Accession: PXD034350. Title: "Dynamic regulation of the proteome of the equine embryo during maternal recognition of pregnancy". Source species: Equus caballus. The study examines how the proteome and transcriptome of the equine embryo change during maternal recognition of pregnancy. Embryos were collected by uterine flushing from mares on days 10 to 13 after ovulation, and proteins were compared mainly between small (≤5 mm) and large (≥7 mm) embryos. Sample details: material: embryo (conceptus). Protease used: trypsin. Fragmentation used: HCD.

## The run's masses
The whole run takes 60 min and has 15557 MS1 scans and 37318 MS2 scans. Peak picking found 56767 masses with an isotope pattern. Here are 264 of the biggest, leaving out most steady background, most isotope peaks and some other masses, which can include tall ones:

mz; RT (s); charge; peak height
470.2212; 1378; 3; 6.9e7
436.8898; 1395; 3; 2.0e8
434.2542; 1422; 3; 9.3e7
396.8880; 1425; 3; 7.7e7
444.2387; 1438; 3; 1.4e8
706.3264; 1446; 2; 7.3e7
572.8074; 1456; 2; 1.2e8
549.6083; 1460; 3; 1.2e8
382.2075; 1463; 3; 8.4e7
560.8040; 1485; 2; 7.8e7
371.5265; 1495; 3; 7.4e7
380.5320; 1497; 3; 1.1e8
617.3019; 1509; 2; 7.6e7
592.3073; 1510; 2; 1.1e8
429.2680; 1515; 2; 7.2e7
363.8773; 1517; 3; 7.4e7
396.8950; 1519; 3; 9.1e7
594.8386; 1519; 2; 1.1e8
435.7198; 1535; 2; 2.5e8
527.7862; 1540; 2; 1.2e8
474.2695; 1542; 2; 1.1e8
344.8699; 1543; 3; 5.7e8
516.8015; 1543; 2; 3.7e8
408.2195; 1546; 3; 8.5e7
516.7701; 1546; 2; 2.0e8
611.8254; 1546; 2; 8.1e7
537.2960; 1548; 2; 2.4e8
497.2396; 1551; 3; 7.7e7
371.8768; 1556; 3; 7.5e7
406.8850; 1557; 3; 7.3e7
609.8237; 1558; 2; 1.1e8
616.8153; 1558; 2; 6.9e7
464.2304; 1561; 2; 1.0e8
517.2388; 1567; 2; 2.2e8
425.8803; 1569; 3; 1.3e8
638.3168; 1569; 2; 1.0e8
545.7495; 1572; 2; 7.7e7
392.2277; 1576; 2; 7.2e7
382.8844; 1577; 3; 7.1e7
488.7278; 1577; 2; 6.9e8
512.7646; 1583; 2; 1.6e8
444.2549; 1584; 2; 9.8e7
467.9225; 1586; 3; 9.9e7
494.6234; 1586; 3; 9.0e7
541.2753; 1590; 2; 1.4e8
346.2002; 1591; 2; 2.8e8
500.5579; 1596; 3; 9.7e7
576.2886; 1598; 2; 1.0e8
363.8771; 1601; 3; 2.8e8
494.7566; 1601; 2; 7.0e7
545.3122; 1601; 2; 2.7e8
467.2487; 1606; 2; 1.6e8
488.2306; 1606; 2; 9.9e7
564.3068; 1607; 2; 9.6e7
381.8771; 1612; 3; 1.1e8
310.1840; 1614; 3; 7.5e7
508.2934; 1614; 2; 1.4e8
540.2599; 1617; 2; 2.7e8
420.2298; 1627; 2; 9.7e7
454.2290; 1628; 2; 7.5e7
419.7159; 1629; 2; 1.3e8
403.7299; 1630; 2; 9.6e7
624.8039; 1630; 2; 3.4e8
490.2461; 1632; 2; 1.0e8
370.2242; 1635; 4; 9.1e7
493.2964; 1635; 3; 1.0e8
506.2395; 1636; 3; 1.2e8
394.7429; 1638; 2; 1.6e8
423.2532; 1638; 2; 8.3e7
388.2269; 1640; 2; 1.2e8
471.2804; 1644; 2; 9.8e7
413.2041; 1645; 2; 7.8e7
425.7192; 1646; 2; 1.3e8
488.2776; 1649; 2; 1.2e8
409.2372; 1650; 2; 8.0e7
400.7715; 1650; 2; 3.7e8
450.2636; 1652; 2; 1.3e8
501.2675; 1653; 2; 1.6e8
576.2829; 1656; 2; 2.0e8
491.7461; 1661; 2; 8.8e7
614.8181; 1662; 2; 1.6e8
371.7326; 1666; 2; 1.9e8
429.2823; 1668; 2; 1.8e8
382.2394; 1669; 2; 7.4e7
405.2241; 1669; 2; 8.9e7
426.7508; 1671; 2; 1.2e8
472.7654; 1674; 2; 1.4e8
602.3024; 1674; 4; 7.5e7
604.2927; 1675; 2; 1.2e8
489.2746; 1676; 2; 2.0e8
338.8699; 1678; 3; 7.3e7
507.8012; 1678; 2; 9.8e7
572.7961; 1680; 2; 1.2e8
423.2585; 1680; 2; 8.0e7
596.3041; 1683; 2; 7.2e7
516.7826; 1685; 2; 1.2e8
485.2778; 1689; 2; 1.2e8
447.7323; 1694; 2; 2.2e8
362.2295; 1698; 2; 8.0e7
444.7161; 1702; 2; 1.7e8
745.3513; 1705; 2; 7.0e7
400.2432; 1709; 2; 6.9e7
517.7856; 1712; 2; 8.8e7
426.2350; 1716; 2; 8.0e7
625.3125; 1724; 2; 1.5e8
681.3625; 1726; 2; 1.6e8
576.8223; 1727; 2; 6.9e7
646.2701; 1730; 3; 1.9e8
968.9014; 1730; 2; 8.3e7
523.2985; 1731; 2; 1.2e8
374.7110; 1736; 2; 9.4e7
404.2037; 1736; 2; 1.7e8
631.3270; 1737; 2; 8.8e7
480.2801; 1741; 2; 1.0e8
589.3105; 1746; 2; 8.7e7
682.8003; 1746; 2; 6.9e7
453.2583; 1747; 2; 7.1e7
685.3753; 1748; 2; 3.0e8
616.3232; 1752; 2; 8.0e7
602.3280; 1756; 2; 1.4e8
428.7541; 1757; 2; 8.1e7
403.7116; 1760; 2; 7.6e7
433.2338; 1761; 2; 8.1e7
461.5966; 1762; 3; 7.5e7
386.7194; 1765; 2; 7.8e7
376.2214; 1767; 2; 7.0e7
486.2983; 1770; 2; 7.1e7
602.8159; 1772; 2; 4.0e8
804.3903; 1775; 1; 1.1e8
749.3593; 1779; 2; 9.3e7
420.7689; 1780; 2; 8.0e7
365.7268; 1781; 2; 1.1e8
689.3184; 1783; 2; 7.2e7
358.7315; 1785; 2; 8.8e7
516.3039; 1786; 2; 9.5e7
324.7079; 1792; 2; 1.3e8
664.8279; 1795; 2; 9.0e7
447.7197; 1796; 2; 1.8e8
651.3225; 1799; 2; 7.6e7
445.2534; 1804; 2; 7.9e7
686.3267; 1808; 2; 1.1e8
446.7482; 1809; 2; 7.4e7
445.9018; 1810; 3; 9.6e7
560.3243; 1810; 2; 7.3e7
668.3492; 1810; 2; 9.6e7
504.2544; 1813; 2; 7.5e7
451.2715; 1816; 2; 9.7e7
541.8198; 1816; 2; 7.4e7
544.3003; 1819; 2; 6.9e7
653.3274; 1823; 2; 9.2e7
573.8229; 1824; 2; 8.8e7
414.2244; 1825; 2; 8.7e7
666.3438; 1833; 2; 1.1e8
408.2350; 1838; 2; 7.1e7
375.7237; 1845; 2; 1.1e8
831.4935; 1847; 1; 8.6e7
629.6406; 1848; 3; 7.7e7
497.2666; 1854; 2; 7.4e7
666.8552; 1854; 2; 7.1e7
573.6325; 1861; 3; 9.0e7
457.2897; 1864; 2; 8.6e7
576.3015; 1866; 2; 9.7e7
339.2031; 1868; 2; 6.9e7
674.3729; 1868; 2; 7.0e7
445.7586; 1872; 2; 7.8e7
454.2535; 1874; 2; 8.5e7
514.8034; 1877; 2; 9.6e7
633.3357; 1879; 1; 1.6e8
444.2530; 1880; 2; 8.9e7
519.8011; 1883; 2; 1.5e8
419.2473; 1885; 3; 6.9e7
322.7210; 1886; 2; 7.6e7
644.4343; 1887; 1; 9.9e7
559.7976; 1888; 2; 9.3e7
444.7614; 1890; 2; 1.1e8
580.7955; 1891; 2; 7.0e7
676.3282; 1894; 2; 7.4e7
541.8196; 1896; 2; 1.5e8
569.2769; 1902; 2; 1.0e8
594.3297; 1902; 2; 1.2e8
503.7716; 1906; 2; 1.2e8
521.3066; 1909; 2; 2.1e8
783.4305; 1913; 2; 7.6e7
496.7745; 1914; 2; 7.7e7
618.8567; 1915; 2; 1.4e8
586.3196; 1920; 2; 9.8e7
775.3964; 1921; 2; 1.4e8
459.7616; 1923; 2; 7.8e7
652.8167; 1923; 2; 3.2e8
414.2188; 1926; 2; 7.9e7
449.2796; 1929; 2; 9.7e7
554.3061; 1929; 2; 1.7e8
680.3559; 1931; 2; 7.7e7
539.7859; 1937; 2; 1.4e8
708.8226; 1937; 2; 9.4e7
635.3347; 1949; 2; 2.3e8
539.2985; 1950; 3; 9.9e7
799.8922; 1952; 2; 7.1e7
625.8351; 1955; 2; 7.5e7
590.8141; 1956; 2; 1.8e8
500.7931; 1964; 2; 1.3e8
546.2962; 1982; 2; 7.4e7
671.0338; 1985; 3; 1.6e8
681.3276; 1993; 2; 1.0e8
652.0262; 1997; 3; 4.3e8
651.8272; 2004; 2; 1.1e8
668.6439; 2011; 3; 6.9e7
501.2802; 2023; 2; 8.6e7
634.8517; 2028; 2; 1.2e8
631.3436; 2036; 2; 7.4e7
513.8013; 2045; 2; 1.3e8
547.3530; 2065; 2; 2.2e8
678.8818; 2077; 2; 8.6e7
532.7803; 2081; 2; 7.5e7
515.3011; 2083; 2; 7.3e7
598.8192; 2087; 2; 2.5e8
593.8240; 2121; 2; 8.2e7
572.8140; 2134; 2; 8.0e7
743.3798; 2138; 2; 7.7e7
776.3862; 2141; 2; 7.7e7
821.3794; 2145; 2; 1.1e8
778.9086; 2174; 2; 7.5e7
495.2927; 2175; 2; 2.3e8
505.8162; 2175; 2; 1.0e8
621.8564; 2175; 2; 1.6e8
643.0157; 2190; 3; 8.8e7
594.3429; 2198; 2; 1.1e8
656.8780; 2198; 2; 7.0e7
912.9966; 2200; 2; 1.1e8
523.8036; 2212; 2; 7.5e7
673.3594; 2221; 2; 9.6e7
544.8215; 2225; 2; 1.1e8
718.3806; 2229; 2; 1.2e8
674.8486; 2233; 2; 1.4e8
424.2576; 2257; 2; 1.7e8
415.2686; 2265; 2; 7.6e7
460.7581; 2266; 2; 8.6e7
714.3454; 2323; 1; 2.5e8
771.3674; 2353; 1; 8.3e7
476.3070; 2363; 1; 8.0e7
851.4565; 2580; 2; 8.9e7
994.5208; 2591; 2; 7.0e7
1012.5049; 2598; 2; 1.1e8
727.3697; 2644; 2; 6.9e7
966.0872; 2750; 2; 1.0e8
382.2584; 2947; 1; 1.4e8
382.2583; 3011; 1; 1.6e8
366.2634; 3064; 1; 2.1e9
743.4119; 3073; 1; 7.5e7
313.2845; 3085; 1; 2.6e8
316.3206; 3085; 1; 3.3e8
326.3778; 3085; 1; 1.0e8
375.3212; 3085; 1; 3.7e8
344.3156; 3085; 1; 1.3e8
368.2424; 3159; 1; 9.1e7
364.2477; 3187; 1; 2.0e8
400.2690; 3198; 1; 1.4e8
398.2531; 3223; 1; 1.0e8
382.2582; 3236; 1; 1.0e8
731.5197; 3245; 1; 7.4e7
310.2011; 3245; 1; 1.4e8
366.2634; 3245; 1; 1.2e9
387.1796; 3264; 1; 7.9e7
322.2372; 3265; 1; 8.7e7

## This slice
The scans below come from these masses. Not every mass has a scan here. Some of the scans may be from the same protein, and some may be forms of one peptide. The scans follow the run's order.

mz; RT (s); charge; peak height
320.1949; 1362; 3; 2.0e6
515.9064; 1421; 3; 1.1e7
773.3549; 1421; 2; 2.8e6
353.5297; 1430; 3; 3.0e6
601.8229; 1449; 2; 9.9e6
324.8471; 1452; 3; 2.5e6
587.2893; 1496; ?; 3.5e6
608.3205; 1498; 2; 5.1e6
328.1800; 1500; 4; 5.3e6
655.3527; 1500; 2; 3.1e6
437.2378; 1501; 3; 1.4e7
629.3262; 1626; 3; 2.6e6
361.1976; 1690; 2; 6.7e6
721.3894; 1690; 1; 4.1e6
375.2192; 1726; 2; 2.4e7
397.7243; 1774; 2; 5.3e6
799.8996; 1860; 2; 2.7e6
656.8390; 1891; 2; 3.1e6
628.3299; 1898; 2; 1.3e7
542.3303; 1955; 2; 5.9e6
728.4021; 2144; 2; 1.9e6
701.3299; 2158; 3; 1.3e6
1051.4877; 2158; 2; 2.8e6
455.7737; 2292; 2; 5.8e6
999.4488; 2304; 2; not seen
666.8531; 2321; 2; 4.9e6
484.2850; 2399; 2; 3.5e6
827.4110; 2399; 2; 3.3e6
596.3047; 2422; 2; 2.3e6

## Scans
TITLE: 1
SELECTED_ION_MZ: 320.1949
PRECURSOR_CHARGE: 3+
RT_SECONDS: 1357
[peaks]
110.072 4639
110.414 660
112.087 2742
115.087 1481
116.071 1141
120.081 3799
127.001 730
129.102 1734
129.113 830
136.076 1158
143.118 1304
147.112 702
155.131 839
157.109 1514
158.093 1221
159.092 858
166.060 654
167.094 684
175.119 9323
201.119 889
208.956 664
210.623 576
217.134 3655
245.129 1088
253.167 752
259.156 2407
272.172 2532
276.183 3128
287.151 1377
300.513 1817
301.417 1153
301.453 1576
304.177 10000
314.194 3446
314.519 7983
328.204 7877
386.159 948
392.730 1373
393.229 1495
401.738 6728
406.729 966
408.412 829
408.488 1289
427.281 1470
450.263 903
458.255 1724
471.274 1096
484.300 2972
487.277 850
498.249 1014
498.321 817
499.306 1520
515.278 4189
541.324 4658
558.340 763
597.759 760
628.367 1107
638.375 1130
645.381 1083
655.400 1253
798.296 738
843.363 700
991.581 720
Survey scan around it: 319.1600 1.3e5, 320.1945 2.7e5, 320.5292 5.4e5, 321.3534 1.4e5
Rank 1: RFPGGIRR
Posterior probability: 99%
Source protein: Alpha-galactosidase (GLA, A0A9L0SJG7)
Peaks accounted for: 304.177 b2 | 175.119 y1 | 314.519 prec-17(3+) | 328.204 y6(2+) | 401.738 y7(2+) | 541.324 y5-17 | 515.278 b5 | 120.081 F immonium | 217.134 int FP-28 | 314.194 prec-18(3+) | 276.183 a2 | 484.300 y4-17 | 112.087 R-17 immonium | 458.255 b4 | 157.109 y1-18 | 393.229 y7-17(2+) | 427.281 y3-17 | 287.151 b2-17 | 392.730 b7(2+) | 655.400 y6 | 158.093 y1-17 | 638.375 y6-17 | 628.367 b6 | 245.129 int FP | 498.249 b5-17 | 201.119 b3(2+) | 487.277 a5 | 129.113 a1 | 558.340 y5

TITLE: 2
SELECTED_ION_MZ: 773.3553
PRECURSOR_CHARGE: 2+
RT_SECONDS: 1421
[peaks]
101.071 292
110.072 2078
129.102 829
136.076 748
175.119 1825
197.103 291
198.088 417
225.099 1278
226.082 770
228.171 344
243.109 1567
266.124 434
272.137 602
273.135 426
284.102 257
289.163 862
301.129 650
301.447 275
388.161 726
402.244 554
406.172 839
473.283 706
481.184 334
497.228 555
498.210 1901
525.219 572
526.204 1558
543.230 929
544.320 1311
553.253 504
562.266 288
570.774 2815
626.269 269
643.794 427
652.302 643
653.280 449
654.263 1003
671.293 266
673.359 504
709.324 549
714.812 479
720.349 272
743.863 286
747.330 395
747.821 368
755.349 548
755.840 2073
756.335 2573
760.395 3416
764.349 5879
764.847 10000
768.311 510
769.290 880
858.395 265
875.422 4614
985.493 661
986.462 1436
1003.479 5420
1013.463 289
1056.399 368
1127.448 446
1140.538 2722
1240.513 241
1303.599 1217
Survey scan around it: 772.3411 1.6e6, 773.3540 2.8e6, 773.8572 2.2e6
Rank 1: QNYHQDSEAAINR
Posterior probability: 99%
Source protein: Ferritin heavy chain (FTH1, Q8MIP0)
Peaks accounted for: 764.847 prec-17(2+) | 764.349 prec-18(2+) | 1003.479 y9 | 875.422 y8 | 760.395 y7 | 570.774 y10(2+) | 1140.538 y10 | 110.072 H immonium | 175.119 y1 | 243.109 b2 | 526.204 b4-17 | 986.462 y9-17 | 544.320 y5 | 225.099 b2-18 | 1303.599 y11 | 654.263 b5-17 | 543.230 b4 | 769.290 b6-17 | 289.163 y2 | 406.172 b3 | 226.082 b2-17 | 136.076 Y immonium | 388.161 b3-18 | 473.283 y4 | 301.129 int YH | 652.302 y11(2+) | 272.137 y2-17 | 525.219 b4-18 | 402.244 y3 | 709.324 y12(2+) | 768.311 b6-18 | 673.359 y6 | 653.280 b5-18 | 1127.448 b10-17 | 266.124 int HQ | 643.794 y11-17(2+) | 273.135 int YH-28 | 1056.399 b9-17 | 101.071 a1 | 562.266 y10-17(2+) | 671.293 b5 | 858.395 y8-17 | 1240.513 b11-17

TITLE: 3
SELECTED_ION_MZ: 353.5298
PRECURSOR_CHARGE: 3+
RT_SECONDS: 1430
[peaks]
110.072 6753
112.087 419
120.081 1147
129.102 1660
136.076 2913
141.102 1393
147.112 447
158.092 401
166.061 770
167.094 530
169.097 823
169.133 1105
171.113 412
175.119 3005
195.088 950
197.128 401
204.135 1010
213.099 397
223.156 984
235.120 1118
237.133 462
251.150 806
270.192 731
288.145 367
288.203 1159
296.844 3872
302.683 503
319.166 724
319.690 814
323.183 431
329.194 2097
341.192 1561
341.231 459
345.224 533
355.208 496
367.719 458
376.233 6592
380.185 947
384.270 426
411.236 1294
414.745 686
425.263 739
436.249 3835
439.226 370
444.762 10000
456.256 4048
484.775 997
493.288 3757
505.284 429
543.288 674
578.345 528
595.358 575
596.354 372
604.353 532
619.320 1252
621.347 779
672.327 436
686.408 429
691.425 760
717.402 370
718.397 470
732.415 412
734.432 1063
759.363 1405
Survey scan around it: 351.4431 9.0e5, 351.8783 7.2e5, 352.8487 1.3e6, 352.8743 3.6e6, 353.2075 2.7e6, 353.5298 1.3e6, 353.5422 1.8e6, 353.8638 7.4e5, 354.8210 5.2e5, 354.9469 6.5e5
Rank 1: RLADYVHGK
Posterior probability: 99%
Source protein: Alpha-galactosidase (GLA, A0A9L0SJG7)
Peaks accounted for: 110.072 H immonium | 456.256 b4 | 136.076 Y immonium | 129.102 y1-18 | 341.192 y3 | 619.320 b5 | 204.135 y2 | 270.192 b2 | 718.397 b6 | 341.231 b3 | 147.112 y1 | 323.183 y3-18 | 112.087 R-17 immonium | 439.226 b4-17

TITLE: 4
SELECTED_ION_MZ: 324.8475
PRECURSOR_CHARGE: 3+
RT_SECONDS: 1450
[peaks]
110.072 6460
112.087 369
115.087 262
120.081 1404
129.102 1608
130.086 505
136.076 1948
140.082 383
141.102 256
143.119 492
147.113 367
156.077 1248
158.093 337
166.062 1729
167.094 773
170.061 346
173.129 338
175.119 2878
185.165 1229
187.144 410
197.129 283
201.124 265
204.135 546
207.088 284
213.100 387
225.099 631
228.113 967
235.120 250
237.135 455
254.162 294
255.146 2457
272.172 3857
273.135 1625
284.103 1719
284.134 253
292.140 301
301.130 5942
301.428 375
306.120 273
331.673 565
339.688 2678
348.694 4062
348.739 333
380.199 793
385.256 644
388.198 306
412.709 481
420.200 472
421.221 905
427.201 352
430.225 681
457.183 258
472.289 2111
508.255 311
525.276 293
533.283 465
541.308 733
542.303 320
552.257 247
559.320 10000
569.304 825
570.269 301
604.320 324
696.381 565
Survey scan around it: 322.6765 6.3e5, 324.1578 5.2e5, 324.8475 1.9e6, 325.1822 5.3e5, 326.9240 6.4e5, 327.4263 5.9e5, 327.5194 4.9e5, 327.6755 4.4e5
Rank 1: IYHSSLPR
Posterior probability: 99%
Source protein: Mitochondrial antiviral-signaling protein (MAVS, A0A3Q2ICL5)
Peaks accounted for: 559.320 y5 | 110.072 H immonium | 301.130 int YH | 348.694 y6(2+) | 272.172 y2 | 175.119 y1 | 339.688 y6-18(2+) | 255.146 y2-17 | 472.289 y4 | 136.076 Y immonium | 273.135 int YH-28 | 421.221 y7-18(2+) | 541.308 y5-18 | 430.225 y7(2+) | 385.256 y3 | 225.099 int HS | 696.381 y6 | 112.087 R-17 immonium | 173.129 int SL-28 | 158.093 y1-17 | 570.269 b5-18 | 254.162 y2-18 | 207.088 int HS-18 | 201.124 int SL

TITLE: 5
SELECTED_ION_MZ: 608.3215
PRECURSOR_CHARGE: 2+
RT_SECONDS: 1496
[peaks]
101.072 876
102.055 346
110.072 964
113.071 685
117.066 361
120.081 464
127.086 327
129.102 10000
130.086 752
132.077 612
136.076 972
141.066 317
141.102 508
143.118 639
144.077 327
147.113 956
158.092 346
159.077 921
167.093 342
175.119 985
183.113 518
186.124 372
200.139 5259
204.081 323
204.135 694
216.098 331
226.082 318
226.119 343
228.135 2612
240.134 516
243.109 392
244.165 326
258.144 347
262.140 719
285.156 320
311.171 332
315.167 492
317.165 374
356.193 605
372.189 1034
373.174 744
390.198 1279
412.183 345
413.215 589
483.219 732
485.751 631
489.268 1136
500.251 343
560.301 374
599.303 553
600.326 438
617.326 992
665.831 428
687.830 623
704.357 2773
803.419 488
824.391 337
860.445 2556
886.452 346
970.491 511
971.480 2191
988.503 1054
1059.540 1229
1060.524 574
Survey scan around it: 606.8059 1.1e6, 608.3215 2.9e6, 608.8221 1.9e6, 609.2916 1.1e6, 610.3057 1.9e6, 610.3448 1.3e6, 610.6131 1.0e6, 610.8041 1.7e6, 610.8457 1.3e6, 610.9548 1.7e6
Rank 1: no peptide assigned

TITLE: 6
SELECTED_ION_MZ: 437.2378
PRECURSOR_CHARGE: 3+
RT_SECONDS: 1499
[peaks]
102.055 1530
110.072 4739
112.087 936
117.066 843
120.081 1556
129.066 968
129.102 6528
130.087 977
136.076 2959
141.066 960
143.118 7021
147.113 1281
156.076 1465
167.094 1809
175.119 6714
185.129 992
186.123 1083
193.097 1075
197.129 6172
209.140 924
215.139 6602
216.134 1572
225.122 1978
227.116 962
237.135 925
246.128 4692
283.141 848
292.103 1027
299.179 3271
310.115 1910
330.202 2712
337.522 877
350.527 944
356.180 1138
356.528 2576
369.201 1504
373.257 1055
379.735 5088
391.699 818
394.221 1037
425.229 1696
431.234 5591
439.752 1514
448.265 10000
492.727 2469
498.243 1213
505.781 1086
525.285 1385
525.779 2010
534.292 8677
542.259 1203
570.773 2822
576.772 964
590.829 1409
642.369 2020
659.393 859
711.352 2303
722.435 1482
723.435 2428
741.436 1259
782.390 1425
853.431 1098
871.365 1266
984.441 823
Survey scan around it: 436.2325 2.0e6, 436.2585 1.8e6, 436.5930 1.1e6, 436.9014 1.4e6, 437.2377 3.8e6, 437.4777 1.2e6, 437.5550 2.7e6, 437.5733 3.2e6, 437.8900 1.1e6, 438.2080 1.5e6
Rank 1: ELGDHVTNLRR
Posterior probability: 99%
Source protein: Ferritin heavy chain (FTH1, Q8MIP0)
Peaks accounted for: 448.265 y7(2+) | 534.292 y9(2+) | 175.119 y1 | 215.139 a2 | 431.234 prec-18(3+) | 379.735 y6(2+) | 110.072 H immonium | 330.202 y5(2+) | 356.528 y9(3+) | 642.369 y5-17 | 525.779 y9-17(2+) | 225.122 b2-18 | 310.115 int GDH | 102.055 a1 | 439.752 y7-17(2+) | 590.829 y10(2+) | 525.285 y9-18(2+) | 741.436 y6-17 | 505.781 y8(2+) | 394.221 y10(3+) | 112.087 R-17 immonium | 237.135 int HV | 209.140 int HV-28 | 337.522 y8(3+) | 659.393 y5

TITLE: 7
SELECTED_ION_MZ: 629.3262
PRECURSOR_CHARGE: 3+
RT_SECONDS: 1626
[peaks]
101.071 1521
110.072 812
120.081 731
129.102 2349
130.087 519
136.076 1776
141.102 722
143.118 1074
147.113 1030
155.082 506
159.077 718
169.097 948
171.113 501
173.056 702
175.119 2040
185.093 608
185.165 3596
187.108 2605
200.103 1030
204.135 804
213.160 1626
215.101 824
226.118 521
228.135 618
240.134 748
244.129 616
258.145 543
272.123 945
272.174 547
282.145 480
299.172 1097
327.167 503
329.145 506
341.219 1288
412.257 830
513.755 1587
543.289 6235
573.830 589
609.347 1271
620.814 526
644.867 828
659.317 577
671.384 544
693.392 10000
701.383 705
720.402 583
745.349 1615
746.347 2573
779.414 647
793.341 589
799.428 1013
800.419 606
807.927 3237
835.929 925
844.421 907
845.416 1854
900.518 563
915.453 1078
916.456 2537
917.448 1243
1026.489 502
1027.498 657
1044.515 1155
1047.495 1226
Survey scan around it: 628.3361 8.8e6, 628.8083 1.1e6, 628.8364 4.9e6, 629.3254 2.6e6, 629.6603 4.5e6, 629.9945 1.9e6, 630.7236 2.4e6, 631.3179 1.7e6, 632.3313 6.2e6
Rank 1: DGVGGDPAAAGTPAALPHRR
Posterior probability: 90%
Source protein: Lectin, mannose binding 1 (LMAN1, F6WCE5)
Peaks accounted for: 693.392 y14(2+) | 807.927 y17(2+) | 175.119 y1 | 609.347 y12(2+) | 200.103 int AAG | 272.123 b3 | 644.867 y13(2+) | 110.072 H immonium | 240.134 int PAA | 173.056 b2 | 779.414 y16(2+) | 244.129 a3 | 793.341 b10-18 | 573.830 y11(2+) | 900.518 y8-17 | 329.145 b4 | 327.167 int AGTP

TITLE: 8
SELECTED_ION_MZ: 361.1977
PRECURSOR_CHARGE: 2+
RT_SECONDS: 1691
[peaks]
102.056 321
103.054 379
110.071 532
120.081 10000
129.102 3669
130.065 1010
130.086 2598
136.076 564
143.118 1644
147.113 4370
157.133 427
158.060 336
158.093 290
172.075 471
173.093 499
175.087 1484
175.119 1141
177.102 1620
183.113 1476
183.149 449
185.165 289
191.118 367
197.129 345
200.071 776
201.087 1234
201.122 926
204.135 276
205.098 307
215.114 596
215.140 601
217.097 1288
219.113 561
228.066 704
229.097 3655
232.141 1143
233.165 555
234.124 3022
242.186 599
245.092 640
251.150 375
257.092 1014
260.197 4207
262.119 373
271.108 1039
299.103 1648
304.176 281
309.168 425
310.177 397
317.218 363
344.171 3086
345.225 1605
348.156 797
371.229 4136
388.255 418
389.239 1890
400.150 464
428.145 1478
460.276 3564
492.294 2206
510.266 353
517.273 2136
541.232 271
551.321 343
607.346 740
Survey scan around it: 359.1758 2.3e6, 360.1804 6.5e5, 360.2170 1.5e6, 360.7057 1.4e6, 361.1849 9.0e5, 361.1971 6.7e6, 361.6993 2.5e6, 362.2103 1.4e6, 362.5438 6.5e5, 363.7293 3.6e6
Rank 1: FGGAELK
Posterior probability: 90%
Source protein: Cyclic nucleotide gated channel subunit alpha 3 (CNGA3, A0A9L0S7A2)
Peaks accounted for: 120.081 F immonium | 147.113 y1 | 260.197 y2 | 371.229 y3-18 | 129.102 y1-18 | 460.276 y4 | 234.124 a3 | 130.086 y1-17 | 389.239 y3 | 177.102 a2 | 201.087 int AE | 242.186 y2-18 | 173.093 int AE-28 | 262.119 b3 | 102.056 E immonium | 205.098 b2

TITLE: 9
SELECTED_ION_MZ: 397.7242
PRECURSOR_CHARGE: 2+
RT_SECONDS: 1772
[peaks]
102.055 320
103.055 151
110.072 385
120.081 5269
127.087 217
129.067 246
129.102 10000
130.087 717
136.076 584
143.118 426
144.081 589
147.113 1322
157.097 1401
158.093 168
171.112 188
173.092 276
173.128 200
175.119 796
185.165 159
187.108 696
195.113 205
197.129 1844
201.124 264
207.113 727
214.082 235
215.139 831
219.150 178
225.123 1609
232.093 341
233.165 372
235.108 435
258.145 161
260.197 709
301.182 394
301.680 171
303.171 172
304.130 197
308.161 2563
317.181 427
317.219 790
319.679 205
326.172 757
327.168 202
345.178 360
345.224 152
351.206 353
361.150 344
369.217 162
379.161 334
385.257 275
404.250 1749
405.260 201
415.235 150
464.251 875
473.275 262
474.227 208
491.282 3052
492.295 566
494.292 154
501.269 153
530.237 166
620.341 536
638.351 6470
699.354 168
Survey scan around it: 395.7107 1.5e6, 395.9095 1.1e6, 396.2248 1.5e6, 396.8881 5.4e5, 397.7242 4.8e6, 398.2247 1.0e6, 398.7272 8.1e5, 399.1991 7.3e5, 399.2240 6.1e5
Rank 1: GVFSSGLK
Posterior probability: 98%
Source protein: Succinate--CoA ligase [GDP-forming] subunit beta, mitochondrial (SUCLG2, A0A9L0T0C5)
Peaks accounted for: 129.102 a2 | 638.351 y6 | 120.081 F immonium | 491.282 y5 | 404.250 y4 | 157.097 b2 | 147.113 y1 | 317.219 y3 | 207.113 int FS-28 | 130.087 y1-17 | 260.197 y2 | 620.341 y6-18 | 235.108 int FS | 143.118 int GL-28 | 345.178 int SSGL | 232.093 int SSG | 379.161 int FSSG | 473.275 y5-18 | 214.082 int SSG-18 | 319.679 y6(2+) | 171.112 int GL | 369.217 y7(2+) | 258.145 int SGL

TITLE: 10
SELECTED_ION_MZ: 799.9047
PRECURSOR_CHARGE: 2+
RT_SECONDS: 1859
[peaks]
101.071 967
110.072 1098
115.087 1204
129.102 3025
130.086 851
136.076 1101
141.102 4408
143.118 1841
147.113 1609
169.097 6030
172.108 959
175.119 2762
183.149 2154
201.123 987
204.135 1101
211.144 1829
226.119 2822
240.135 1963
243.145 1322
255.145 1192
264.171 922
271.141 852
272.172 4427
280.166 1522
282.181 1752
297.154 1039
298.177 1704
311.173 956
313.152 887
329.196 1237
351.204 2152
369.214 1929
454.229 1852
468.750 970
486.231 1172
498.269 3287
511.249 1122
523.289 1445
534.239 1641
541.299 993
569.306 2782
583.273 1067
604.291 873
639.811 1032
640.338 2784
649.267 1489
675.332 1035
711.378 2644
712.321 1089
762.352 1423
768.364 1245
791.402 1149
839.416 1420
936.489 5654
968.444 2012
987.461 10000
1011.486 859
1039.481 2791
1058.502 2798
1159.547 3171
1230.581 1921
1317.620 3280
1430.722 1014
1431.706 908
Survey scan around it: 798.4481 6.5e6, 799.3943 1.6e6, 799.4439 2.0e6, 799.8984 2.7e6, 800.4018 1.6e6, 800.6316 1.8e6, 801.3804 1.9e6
Rank 1: APLSATAPQLDEEEK
Posterior probability: 90%
Source protein: Marginal zone B and B1 cell specific protein (MZB1, F7DZJ8)
Peaks accounted for: 987.461 y8 | 169.097 b2 | 141.102 a2 | 1317.620 y12 | 1159.547 y10 | 129.102 y1-18 | 1058.502 y9 | 351.204 b4-18 | 369.214 b4 | 1230.581 y11 | 454.229 int PQLD | 282.181 b3 | 298.177 int PLS | 534.239 y4 | 147.113 y1 | 280.166 int PLS-18 | 649.267 y5 | 523.289 b6-18 | 762.352 y6 | 583.273 int PQLDE | 297.154 int APQ | 541.299 b6 | 101.071 Q immonium | 264.171 b3-18 | 130.086 y1-17
Probable co-eluting peptide: AREEPGQAEAPAAAEALGAGGDNEPQAAAPEPR (4+), giving 175.119 y1 | 272.172 y2 | 486.231 b4 | 498.269 y4 | 569.306 y5 | 640.338 y6 | 711.378 y7 | 768.364 b7 | 936.489 y9 | 968.444 b9 | 1039.481 b10

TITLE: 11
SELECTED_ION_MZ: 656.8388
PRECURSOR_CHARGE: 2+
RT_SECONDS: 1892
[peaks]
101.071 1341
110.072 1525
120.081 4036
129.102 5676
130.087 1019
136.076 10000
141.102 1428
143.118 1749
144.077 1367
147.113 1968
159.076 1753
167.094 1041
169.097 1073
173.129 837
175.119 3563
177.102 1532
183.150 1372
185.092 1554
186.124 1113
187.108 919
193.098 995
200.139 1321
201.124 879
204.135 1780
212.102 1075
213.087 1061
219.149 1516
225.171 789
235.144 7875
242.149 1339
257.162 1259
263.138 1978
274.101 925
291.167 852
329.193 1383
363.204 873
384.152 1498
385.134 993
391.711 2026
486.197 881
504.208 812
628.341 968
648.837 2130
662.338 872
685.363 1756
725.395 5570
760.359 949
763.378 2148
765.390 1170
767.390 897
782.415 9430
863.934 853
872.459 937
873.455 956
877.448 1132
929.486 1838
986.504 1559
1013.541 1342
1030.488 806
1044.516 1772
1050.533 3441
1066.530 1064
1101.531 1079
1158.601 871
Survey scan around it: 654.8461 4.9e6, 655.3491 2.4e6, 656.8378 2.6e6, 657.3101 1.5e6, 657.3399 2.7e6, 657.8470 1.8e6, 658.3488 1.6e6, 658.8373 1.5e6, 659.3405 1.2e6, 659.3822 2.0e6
Rank 1: YVSSLTEE[+57.0215]ISK
Posterior probability: 10%
Other contenders: YVSSLTE[+57.0215]EISK (10%); YVSSLTEEISK[+57.0215] (10%)
Source protein: Lectin, mannose binding 1 (LMAN1, F6WCE5), if the peptide is right
Peaks accounted for (best match): 136.076 Y immonium | 235.144 a2 | 129.102 y1-18 | 1050.533 y9 | 763.378 y6 | 263.138 b2 | 147.113 y1 | 130.087 y1-17 | 662.338 y5

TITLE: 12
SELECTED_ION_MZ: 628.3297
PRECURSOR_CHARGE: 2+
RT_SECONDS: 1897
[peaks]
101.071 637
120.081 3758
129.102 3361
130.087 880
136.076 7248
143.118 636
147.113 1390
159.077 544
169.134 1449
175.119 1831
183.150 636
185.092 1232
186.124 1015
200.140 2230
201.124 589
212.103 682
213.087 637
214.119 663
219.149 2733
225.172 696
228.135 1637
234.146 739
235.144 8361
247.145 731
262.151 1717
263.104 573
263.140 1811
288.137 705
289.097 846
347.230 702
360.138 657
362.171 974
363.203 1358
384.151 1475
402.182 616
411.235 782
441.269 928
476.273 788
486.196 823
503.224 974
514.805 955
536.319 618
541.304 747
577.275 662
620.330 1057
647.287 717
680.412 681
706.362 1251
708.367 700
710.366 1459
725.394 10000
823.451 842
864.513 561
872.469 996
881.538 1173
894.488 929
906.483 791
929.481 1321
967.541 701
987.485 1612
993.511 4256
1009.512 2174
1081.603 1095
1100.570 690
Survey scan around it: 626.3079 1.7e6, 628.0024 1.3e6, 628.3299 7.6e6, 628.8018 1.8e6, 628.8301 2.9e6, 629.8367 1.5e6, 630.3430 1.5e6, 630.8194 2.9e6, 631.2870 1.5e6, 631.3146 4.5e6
Rank 1: YVSSLTEEISK
Posterior probability: 90%
Source protein: Lectin, mannose binding 1 (LMAN1, F6WCE5)
Peaks accounted for: 235.144 a2 | 136.076 Y immonium | 993.511 y9 | 129.102 y1-18 | 263.140 b2 | 147.113 y1 | 706.362 y6 | 130.087 y1-17 | 906.483 y8 | 476.273 y4 | 234.146 y2 | 347.230 y3

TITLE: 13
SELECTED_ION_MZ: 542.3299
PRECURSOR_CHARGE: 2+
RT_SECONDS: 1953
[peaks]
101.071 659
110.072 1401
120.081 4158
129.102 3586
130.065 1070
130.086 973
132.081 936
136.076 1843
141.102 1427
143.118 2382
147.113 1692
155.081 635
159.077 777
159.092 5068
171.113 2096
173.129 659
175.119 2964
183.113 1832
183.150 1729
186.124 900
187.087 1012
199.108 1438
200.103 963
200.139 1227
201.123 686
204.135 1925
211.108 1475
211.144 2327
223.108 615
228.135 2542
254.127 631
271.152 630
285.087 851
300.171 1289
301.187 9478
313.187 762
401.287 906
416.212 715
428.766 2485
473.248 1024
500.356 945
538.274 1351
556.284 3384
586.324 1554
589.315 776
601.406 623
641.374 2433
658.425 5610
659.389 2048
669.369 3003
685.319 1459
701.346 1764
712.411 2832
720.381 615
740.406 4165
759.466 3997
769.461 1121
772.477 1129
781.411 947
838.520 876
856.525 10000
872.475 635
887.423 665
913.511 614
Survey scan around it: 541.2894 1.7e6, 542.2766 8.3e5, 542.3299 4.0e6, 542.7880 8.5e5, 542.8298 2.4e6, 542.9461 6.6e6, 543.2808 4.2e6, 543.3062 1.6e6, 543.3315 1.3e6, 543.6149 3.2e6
Rank 1: INPTGTVLLR
Posterior probability: 99%
Source protein: Alpha-galactosidase (GLA, A0A9L0SJG7)
Peaks accounted for: 856.525 y8 | 658.425 y6 | 759.466 y7 | 175.119 y1 | 228.135 b2 | 428.766 y8(2+) | 211.108 b2-17 | 200.139 a2 | 500.356 y4 | 401.287 y3 | 838.520 y8-18 | 601.406 y5

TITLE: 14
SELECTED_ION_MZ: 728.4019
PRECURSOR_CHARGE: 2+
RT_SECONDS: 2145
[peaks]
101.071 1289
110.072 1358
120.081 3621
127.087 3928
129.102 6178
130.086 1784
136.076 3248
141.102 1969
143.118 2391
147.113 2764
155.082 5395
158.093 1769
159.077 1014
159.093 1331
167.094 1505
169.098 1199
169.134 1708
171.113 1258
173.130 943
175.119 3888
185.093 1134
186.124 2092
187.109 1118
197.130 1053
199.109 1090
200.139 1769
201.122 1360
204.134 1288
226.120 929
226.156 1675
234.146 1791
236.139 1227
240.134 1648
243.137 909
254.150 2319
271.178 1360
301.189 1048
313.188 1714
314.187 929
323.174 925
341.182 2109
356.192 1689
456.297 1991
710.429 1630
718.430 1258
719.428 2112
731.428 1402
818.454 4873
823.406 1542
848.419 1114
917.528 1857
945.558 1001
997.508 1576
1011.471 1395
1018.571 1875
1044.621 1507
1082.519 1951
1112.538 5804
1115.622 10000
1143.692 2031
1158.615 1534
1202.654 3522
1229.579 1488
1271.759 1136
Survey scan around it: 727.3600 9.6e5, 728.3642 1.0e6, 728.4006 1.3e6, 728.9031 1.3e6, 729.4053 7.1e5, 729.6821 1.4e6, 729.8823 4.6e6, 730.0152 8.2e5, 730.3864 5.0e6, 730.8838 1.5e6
Rank 1: GPVSPTVSFQPLAR
Posterior probability: 99%
Source protein: Mitochondrial antiviral-signaling protein (MAVS, A0A3Q2ICL5)
Peaks accounted for: 1115.622 y10 | 155.082 b2 | 818.454 y7 | 127.087 a2 | 175.119 y1 | 120.081 F immonium | 1202.654 y11 | 254.150 b3 | 341.182 b4 | 456.297 y4 | 1018.571 y9 | 917.528 y8 | 158.093 y1-17 | 313.188 a4 | 226.156 a3 | 731.428 y6 | 101.071 Q immonium | 236.139 b3-18 | 323.174 b4-18

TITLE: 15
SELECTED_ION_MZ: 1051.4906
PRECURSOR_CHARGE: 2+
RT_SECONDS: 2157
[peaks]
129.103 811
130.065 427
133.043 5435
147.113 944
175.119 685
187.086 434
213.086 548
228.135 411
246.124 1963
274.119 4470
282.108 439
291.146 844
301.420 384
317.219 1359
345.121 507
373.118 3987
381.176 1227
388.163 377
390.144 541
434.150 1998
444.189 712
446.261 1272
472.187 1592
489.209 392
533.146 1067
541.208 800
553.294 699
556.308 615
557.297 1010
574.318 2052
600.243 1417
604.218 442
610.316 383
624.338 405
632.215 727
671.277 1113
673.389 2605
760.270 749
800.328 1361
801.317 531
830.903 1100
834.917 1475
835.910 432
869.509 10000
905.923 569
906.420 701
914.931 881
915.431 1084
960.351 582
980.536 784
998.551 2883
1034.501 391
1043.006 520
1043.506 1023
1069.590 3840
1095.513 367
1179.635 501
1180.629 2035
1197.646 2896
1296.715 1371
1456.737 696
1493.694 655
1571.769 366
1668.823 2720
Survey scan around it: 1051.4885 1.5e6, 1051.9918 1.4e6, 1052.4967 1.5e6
Rank 1: SWC[+57.0215]PDC[+57.0215]VQAEPVVQEGLK
Posterior probability: 99%
Source protein: Thioredoxin domain-containing protein 17 (TXNDC17, A0A9L0RY71)
Peaks accounted for: 869.509 y8 | 133.043 C(cam) immonium | 274.119 b2 | 373.118 int C[+57.0215]PD | 1069.590 y10 | 1197.646 y11 | 998.551 y9 | 1668.823 y15 | 673.389 y6 | 574.318 y5 | 1180.629 y11-17 | 434.150 b3 | 246.124 a2 | 472.187 int PDC[+57.0215]V | 834.917 y15(2+) | 600.243 int PDC[+57.0215]VQ | 1296.715 y12 | 317.219 y3 | 446.261 y4 | 671.277 int PDC[+57.0215]VQA | 915.431 y16(2+) iso1 | 533.146 int C[+57.0215]PDC[+57.0215] | 557.297 y5-17 | 147.113 y1 | 914.931 y16(2+) | 129.103 y1-18 | 980.536 y9-18 | 906.420 y16-17(2+) | 553.294 int PVVQE | 1456.737 y13 | 556.308 y5-18 | 905.923 y16-18(2+) | 213.086 int PD | 1179.635 y11-18 | 228.135 int VQ | 610.316 int PVVQEG | 388.163 int C[+57.0215]VQ | 1571.769 y14

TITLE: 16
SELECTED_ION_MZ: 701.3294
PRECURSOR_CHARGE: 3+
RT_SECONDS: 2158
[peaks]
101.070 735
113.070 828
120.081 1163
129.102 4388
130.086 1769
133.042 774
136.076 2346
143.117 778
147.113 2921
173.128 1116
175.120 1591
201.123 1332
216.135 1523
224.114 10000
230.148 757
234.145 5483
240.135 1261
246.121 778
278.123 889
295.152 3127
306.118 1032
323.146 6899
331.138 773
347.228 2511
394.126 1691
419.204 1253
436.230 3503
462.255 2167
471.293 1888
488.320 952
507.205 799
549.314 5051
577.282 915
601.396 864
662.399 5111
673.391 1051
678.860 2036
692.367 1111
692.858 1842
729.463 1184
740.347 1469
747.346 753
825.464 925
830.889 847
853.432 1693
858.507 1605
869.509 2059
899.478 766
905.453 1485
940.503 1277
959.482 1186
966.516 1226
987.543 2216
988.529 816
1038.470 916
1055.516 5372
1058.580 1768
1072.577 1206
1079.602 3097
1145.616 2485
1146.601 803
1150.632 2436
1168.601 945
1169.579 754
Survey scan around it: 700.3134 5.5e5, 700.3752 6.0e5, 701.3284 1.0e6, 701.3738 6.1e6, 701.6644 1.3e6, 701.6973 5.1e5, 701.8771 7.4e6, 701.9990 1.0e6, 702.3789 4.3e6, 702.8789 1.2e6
Same neutral mass as scan 15, at another charge and at about the same time. Shared peaks include that scan's y1, y6 and y8.
Rank 1: SWC[+57.0215]PDC[+57.0215]VQAEPVVQEGLK
Posterior probability: 60%
Source protein: Thioredoxin domain-containing protein 17 (TXNDC17, A0A9L0RY71), if the peptide is right
Peaks accounted for: 129.102 y1-18 | 147.113 y1 | 869.509 y8 | 130.086 y1-17 | 673.391 y6 | 246.121 a2 | 133.042 C(cam) immonium | 101.070 Q immonium

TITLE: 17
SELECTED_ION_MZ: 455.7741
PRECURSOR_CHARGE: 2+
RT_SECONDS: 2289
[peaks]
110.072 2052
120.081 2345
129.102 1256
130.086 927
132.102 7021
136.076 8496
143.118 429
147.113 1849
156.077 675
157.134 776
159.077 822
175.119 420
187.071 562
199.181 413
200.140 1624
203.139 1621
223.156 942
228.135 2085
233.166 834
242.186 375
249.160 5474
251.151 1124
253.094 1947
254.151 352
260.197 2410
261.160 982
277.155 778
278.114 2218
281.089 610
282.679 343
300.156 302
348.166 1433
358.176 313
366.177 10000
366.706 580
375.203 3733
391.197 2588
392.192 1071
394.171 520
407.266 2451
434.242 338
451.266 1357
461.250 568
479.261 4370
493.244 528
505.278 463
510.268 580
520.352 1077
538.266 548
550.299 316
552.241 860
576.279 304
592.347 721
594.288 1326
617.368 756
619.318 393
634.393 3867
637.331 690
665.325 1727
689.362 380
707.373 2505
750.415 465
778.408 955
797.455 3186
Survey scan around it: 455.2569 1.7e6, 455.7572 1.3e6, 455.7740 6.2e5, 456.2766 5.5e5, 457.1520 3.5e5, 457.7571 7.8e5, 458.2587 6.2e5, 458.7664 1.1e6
Rank 1: LYNLFLK
Posterior probability: 99%
Source protein: Succinate--CoA ligase [GDP-forming] subunit beta, mitochondrial (SUCLG2, A0A9L0T0C5)
Peaks accounted for: 136.076 Y immonium | 249.160 a2 | 634.393 y5 | 375.203 int NLF | 797.455 y6 | 391.197 b3 | 407.266 y3 | 260.197 y2 | 120.081 F immonium | 147.113 y1 | 129.102 y1-18 | 520.352 y4 | 130.086 y1-17 | 277.155 b2 | 617.368 y5-17 | 538.266 int YNLF | 242.186 y2-18

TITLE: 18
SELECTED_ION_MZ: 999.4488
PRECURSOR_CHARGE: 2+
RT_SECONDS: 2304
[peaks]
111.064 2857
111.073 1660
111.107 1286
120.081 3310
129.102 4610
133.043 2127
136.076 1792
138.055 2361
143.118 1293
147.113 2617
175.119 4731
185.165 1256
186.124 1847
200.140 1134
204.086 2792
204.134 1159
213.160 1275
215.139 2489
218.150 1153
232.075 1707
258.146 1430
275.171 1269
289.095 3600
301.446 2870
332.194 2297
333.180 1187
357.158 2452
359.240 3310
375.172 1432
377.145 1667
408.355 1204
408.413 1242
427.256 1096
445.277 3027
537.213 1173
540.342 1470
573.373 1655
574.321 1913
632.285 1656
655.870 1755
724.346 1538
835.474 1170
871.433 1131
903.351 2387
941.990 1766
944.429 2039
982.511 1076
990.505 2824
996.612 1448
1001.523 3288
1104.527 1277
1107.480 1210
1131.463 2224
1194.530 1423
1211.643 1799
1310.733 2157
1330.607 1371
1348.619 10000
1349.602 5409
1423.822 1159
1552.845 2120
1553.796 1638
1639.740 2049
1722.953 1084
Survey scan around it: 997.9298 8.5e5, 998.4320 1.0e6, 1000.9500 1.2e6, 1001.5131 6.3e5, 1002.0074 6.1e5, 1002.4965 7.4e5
Rank 1: LTC[+57.0215]AGFPGSYGYYDIDAK
Posterior probability: 99%
Source protein: Alpha-galactosidase (GLA, A0A9L0SJG7)
Peaks accounted for: 1348.619 y12 | 129.102 y1-18 | 289.095 int C[+57.0215]AG | 120.081 F immonium | 147.113 y1 | 215.139 b2 | 357.158 b3-18 | 133.043 C(cam) immonium | 944.429 y8 | 136.076 Y immonium | 632.285 b6-18 | 724.346 y6 | 375.172 b3 | 1194.530 y10 | 1330.607 y12-18 | 1107.480 y9 | 333.180 y3 | 218.150 y2 | 200.140 y2-18

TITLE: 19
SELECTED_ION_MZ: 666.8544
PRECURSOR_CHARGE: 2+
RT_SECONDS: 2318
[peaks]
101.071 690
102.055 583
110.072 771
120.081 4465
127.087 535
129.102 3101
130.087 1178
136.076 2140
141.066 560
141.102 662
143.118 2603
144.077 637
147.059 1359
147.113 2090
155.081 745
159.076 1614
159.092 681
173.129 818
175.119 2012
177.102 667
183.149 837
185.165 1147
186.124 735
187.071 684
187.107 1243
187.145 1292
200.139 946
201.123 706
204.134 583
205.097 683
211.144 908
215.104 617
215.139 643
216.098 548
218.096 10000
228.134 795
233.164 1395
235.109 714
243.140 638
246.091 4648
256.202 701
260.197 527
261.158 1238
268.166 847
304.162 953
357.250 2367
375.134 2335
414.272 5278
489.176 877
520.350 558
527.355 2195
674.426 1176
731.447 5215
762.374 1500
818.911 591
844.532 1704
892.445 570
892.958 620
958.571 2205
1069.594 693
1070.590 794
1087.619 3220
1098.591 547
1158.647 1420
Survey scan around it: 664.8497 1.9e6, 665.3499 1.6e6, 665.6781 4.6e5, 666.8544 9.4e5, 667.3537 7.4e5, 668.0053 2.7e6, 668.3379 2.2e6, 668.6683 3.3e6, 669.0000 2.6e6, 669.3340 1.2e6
Rank 1: [+43.0058]-MAENLGFLGPLK
Posterior probability: 75%
Source protein: Succinate--CoA ligase [GDP-forming] subunit beta, mitochondrial (SUCLG2, A0A9L0T0C5), if the peptide is right
Peaks accounted for: 218.096 a2 | 414.272 y4 | 731.447 y7 | 246.091 b2 | 120.081 F immonium | 1087.619 y10 | 129.102 y1-18 | 357.250 y3 | 375.134 b3 | 958.571 y9 | 527.355 y5 | 147.113 y1 | 844.532 y8 | 1158.647 y11 | 233.164 int FL-28 | 147.059 a1 | 261.158 int FL | 130.087 y1-17 | 674.426 y6 | 200.139 int NL-28 | 211.144 int PL | 489.176 b4 | 268.166 int LGP | 183.149 int PL-28 | 228.134 int NL | 1070.590 y10-17 | 155.081 int GP | 1069.594 y10-18 | 205.097 int GF | 177.102 int GF-28 | 102.055 E immonium | 127.087 int GP-28 | 260.197 y2

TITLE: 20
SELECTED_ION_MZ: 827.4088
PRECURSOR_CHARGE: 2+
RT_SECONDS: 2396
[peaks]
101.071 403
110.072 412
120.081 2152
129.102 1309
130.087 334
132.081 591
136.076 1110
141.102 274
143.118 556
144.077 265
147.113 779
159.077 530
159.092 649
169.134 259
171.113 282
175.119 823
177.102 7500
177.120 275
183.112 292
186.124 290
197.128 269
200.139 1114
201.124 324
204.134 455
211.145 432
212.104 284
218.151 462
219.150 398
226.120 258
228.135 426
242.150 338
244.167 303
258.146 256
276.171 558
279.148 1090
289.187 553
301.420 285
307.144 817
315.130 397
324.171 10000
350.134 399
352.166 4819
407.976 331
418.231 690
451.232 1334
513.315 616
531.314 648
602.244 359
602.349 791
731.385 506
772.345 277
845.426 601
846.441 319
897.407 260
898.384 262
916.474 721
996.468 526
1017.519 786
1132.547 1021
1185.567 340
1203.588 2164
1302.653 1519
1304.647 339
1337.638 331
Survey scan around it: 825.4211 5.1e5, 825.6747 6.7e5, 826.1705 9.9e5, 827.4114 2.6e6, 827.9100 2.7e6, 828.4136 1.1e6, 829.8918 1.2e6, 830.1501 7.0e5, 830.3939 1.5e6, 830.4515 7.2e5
Rank 1: [+57.0215]-FFVADTANEALEAAK
Posterior probability: 70%
Source protein: Succinate--CoA ligase [GDP-forming] subunit beta, mitochondrial (SUCLG2, A0A9L0T0C5), if the peptide is right
Peaks accounted for: 324.171 a2 | 177.102 a1 | 352.166 b2 | 1203.588 y12 | 120.081 F immonium | 1302.653 y13 | 451.232 b3 | 129.102 y1-18 | 200.139 y2-18 | 1132.547 y11 | 602.349 y6 | 1017.519 y10 | 147.113 y1 | 916.474 y9 | 418.231 y4 | 531.314 y5 | 143.118 int VA-28 | 289.187 y3 | 731.385 y7 | 218.151 y2 | 315.130 int ANE | 1185.567 y12-18 | 130.087 y1-17 | 201.124 y2-17 | 171.113 int VA

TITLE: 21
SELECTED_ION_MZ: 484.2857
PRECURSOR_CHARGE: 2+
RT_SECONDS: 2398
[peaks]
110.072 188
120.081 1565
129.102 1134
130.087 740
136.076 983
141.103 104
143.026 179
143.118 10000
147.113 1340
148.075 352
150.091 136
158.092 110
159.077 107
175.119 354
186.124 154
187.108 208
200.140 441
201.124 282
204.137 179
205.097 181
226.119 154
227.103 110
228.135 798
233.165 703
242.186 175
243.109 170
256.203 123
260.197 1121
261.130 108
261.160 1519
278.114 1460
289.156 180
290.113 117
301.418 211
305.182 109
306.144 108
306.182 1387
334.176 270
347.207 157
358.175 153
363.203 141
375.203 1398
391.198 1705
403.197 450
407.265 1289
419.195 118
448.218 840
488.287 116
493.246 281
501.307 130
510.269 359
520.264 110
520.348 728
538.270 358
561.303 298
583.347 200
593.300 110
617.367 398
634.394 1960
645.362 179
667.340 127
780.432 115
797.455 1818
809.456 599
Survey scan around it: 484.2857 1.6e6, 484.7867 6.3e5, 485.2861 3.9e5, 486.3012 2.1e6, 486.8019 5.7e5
Against scan 17, the neutral mass is about 57.02 Da heavier. The peaks in common include that scan's y1, y2, y3, y4, y5 and y6. Shifted by that mass: scan 17's b2 to 334.176, b3 to 448.218.
Rank 1: [+57.0215]-LYNLFLK
Posterior probability: 85%
Source protein: Succinate--CoA ligase [GDP-forming] subunit beta, mitochondrial (SUCLG2, A0A9L0T0C5)
Peaks accounted for: 143.118 a1 | 634.394 y5 | 797.455 y6 | 391.198 int YNL | 120.081 F immonium | 261.160 int LF | 278.114 int YN | 375.203 int NLF | 306.182 a2 | 147.113 y1 | 407.265 y3 | 129.102 y1-18 | 260.197 y2 | 136.076 Y immonium | 448.218 b3 | 228.135 int NL | 130.087 y1-17 | 520.348 y4 | 233.165 int LF-28 | 200.140 int NL-28 | 617.367 y5-17 | 561.303 b4 | 334.176 b2 | 242.186 y2-18 | 488.287 int NLFL | 780.432 y6-17

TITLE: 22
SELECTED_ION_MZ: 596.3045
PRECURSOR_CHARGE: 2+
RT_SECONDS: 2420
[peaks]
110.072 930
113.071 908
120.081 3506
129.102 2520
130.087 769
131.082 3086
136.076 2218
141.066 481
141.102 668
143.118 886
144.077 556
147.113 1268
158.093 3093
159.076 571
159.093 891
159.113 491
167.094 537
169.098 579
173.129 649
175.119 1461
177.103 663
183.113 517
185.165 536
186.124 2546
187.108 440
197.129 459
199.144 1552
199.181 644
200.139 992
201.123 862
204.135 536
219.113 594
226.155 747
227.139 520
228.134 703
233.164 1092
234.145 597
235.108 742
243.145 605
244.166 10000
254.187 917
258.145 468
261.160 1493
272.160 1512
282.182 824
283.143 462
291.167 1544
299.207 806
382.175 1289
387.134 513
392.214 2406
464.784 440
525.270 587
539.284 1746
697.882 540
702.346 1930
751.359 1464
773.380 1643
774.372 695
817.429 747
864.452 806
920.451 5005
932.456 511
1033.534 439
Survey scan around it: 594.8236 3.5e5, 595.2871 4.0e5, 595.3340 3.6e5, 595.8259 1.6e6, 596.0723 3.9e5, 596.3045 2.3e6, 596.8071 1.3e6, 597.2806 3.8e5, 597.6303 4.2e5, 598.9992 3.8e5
Rank 1: [+57.0215]-TIFAYFTGSK
Posterior probability: 80%
Source protein: Thioredoxin domain-containing protein 17 (TXNDC17, A0A9L0RY71), if the peptide is right
Peaks accounted for: 244.166 a2 | 920.451 y8 | 120.081 F immonium | 131.082 a1 | 129.102 y1-18 | 392.214 y4 | 136.076 Y immonium | 702.346 y6 | 539.284 y5 | 773.380 y7 | 291.167 y3 | 272.160 b2 | 261.160 int IF | 382.175 int FAY | 147.113 y1 | 233.164 int IF-28 | 130.087 y1-17 | 235.108 int AY | 234.145 y2 | 219.113 int FA | 159.076 b1 | 1033.534 y9

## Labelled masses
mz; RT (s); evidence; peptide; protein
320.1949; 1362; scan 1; RFPGGIRR; GLA
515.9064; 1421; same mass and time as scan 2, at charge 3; QNYHQDSEAAINR; FTH1
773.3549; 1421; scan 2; QNYHQDSEAAINR; FTH1
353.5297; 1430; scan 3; RLADYVHGK; GLA
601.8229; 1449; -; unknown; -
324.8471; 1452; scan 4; IYHSSLPR; MAVS
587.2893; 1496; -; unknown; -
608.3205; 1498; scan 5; unknown; -
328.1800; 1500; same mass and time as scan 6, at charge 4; ELGDHVTNLRR; FTH1
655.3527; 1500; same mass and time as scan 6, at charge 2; ELGDHVTNLRR; FTH1
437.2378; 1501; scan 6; ELGDHVTNLRR; FTH1
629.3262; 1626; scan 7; DGVGGDPAAAGTPAALPHRR; LMAN1
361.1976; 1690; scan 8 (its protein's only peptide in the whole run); FGGAELK; CNGA3 (rests on one peptide)
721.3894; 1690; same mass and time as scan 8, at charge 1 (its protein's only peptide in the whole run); FGGAELK; CNGA3 (rests on one peptide)
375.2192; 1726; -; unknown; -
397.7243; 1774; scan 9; GVFSSGLK; SUCLG2
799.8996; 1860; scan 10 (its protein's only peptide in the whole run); APLSATAPQLDEEEK; MZB1 (rests on one peptide)
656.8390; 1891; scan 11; YVSSLTEE[+57.0215]ISK (only a guess); LMAN1, if the peptide is right
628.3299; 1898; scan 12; YVSSLTEEISK; LMAN1
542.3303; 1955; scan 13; INPTGTVLLR; GLA
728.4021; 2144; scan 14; GPVSPTVSFQPLAR; MAVS
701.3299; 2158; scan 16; SWC[+57.0215]PDC[+57.0215]VQAEPVVQEGLK (uncertain); TXNDC17, if the peptide is right
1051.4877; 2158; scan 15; SWC[+57.0215]PDC[+57.0215]VQAEPVVQEGLK; TXNDC17
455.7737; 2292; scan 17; LYNLFLK; SUCLG2
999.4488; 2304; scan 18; LTC[+57.0215]AGFPGSYGYYDIDAK; GLA
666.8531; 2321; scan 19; [+43.0058]-MAENLGFLGPLK (uncertain); SUCLG2, if the peptide is right
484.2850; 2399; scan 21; [+57.0215]-LYNLFLK; SUCLG2
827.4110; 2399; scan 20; [+57.0215]-FFVADTANEALEAAK (uncertain); SUCLG2, if the peptide is right
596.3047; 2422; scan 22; [+57.0215]-TIFAYFTGSK (uncertain); TXNDC17, if the peptide is right

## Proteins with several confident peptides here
- Scans 1, 3, 13 and 18: 4 peptides of Alpha-galactosidase (GLA, A0A9L0SJG7). These scans cover residues 116-131, 144-161 and 466-475 of its 480 residues.
- Scans 2 and 6: 2 peptides of Ferritin heavy chain (FTH1, Q8MIP0). These scans cover residues 11-23 and 148-158 of its 182 residues.
- Scans 4 and 14: 2 peptides of Mitochondrial antiviral-signaling protein (MAVS, A0A3Q2ICL5). These scans cover residues 158-165 and 285-298 of its 597 residues.
- Scans 7 and 12: 2 peptides of Lectin, mannose binding 1 (LMAN1, F6WCE5). These scans cover residues 31-50 and 367-377 of its 579 residues. Scan 11 may belong here too.
- Scans 9, 17 and 21: 2 peptides of Succinate--CoA ligase [GDP-forming] subunit beta, mitochondrial (SUCLG2, A0A9L0T0C5). These scans cover residues 138-145 and 272-278 of its 476 residues. Scans 19 and 20 may belong here too.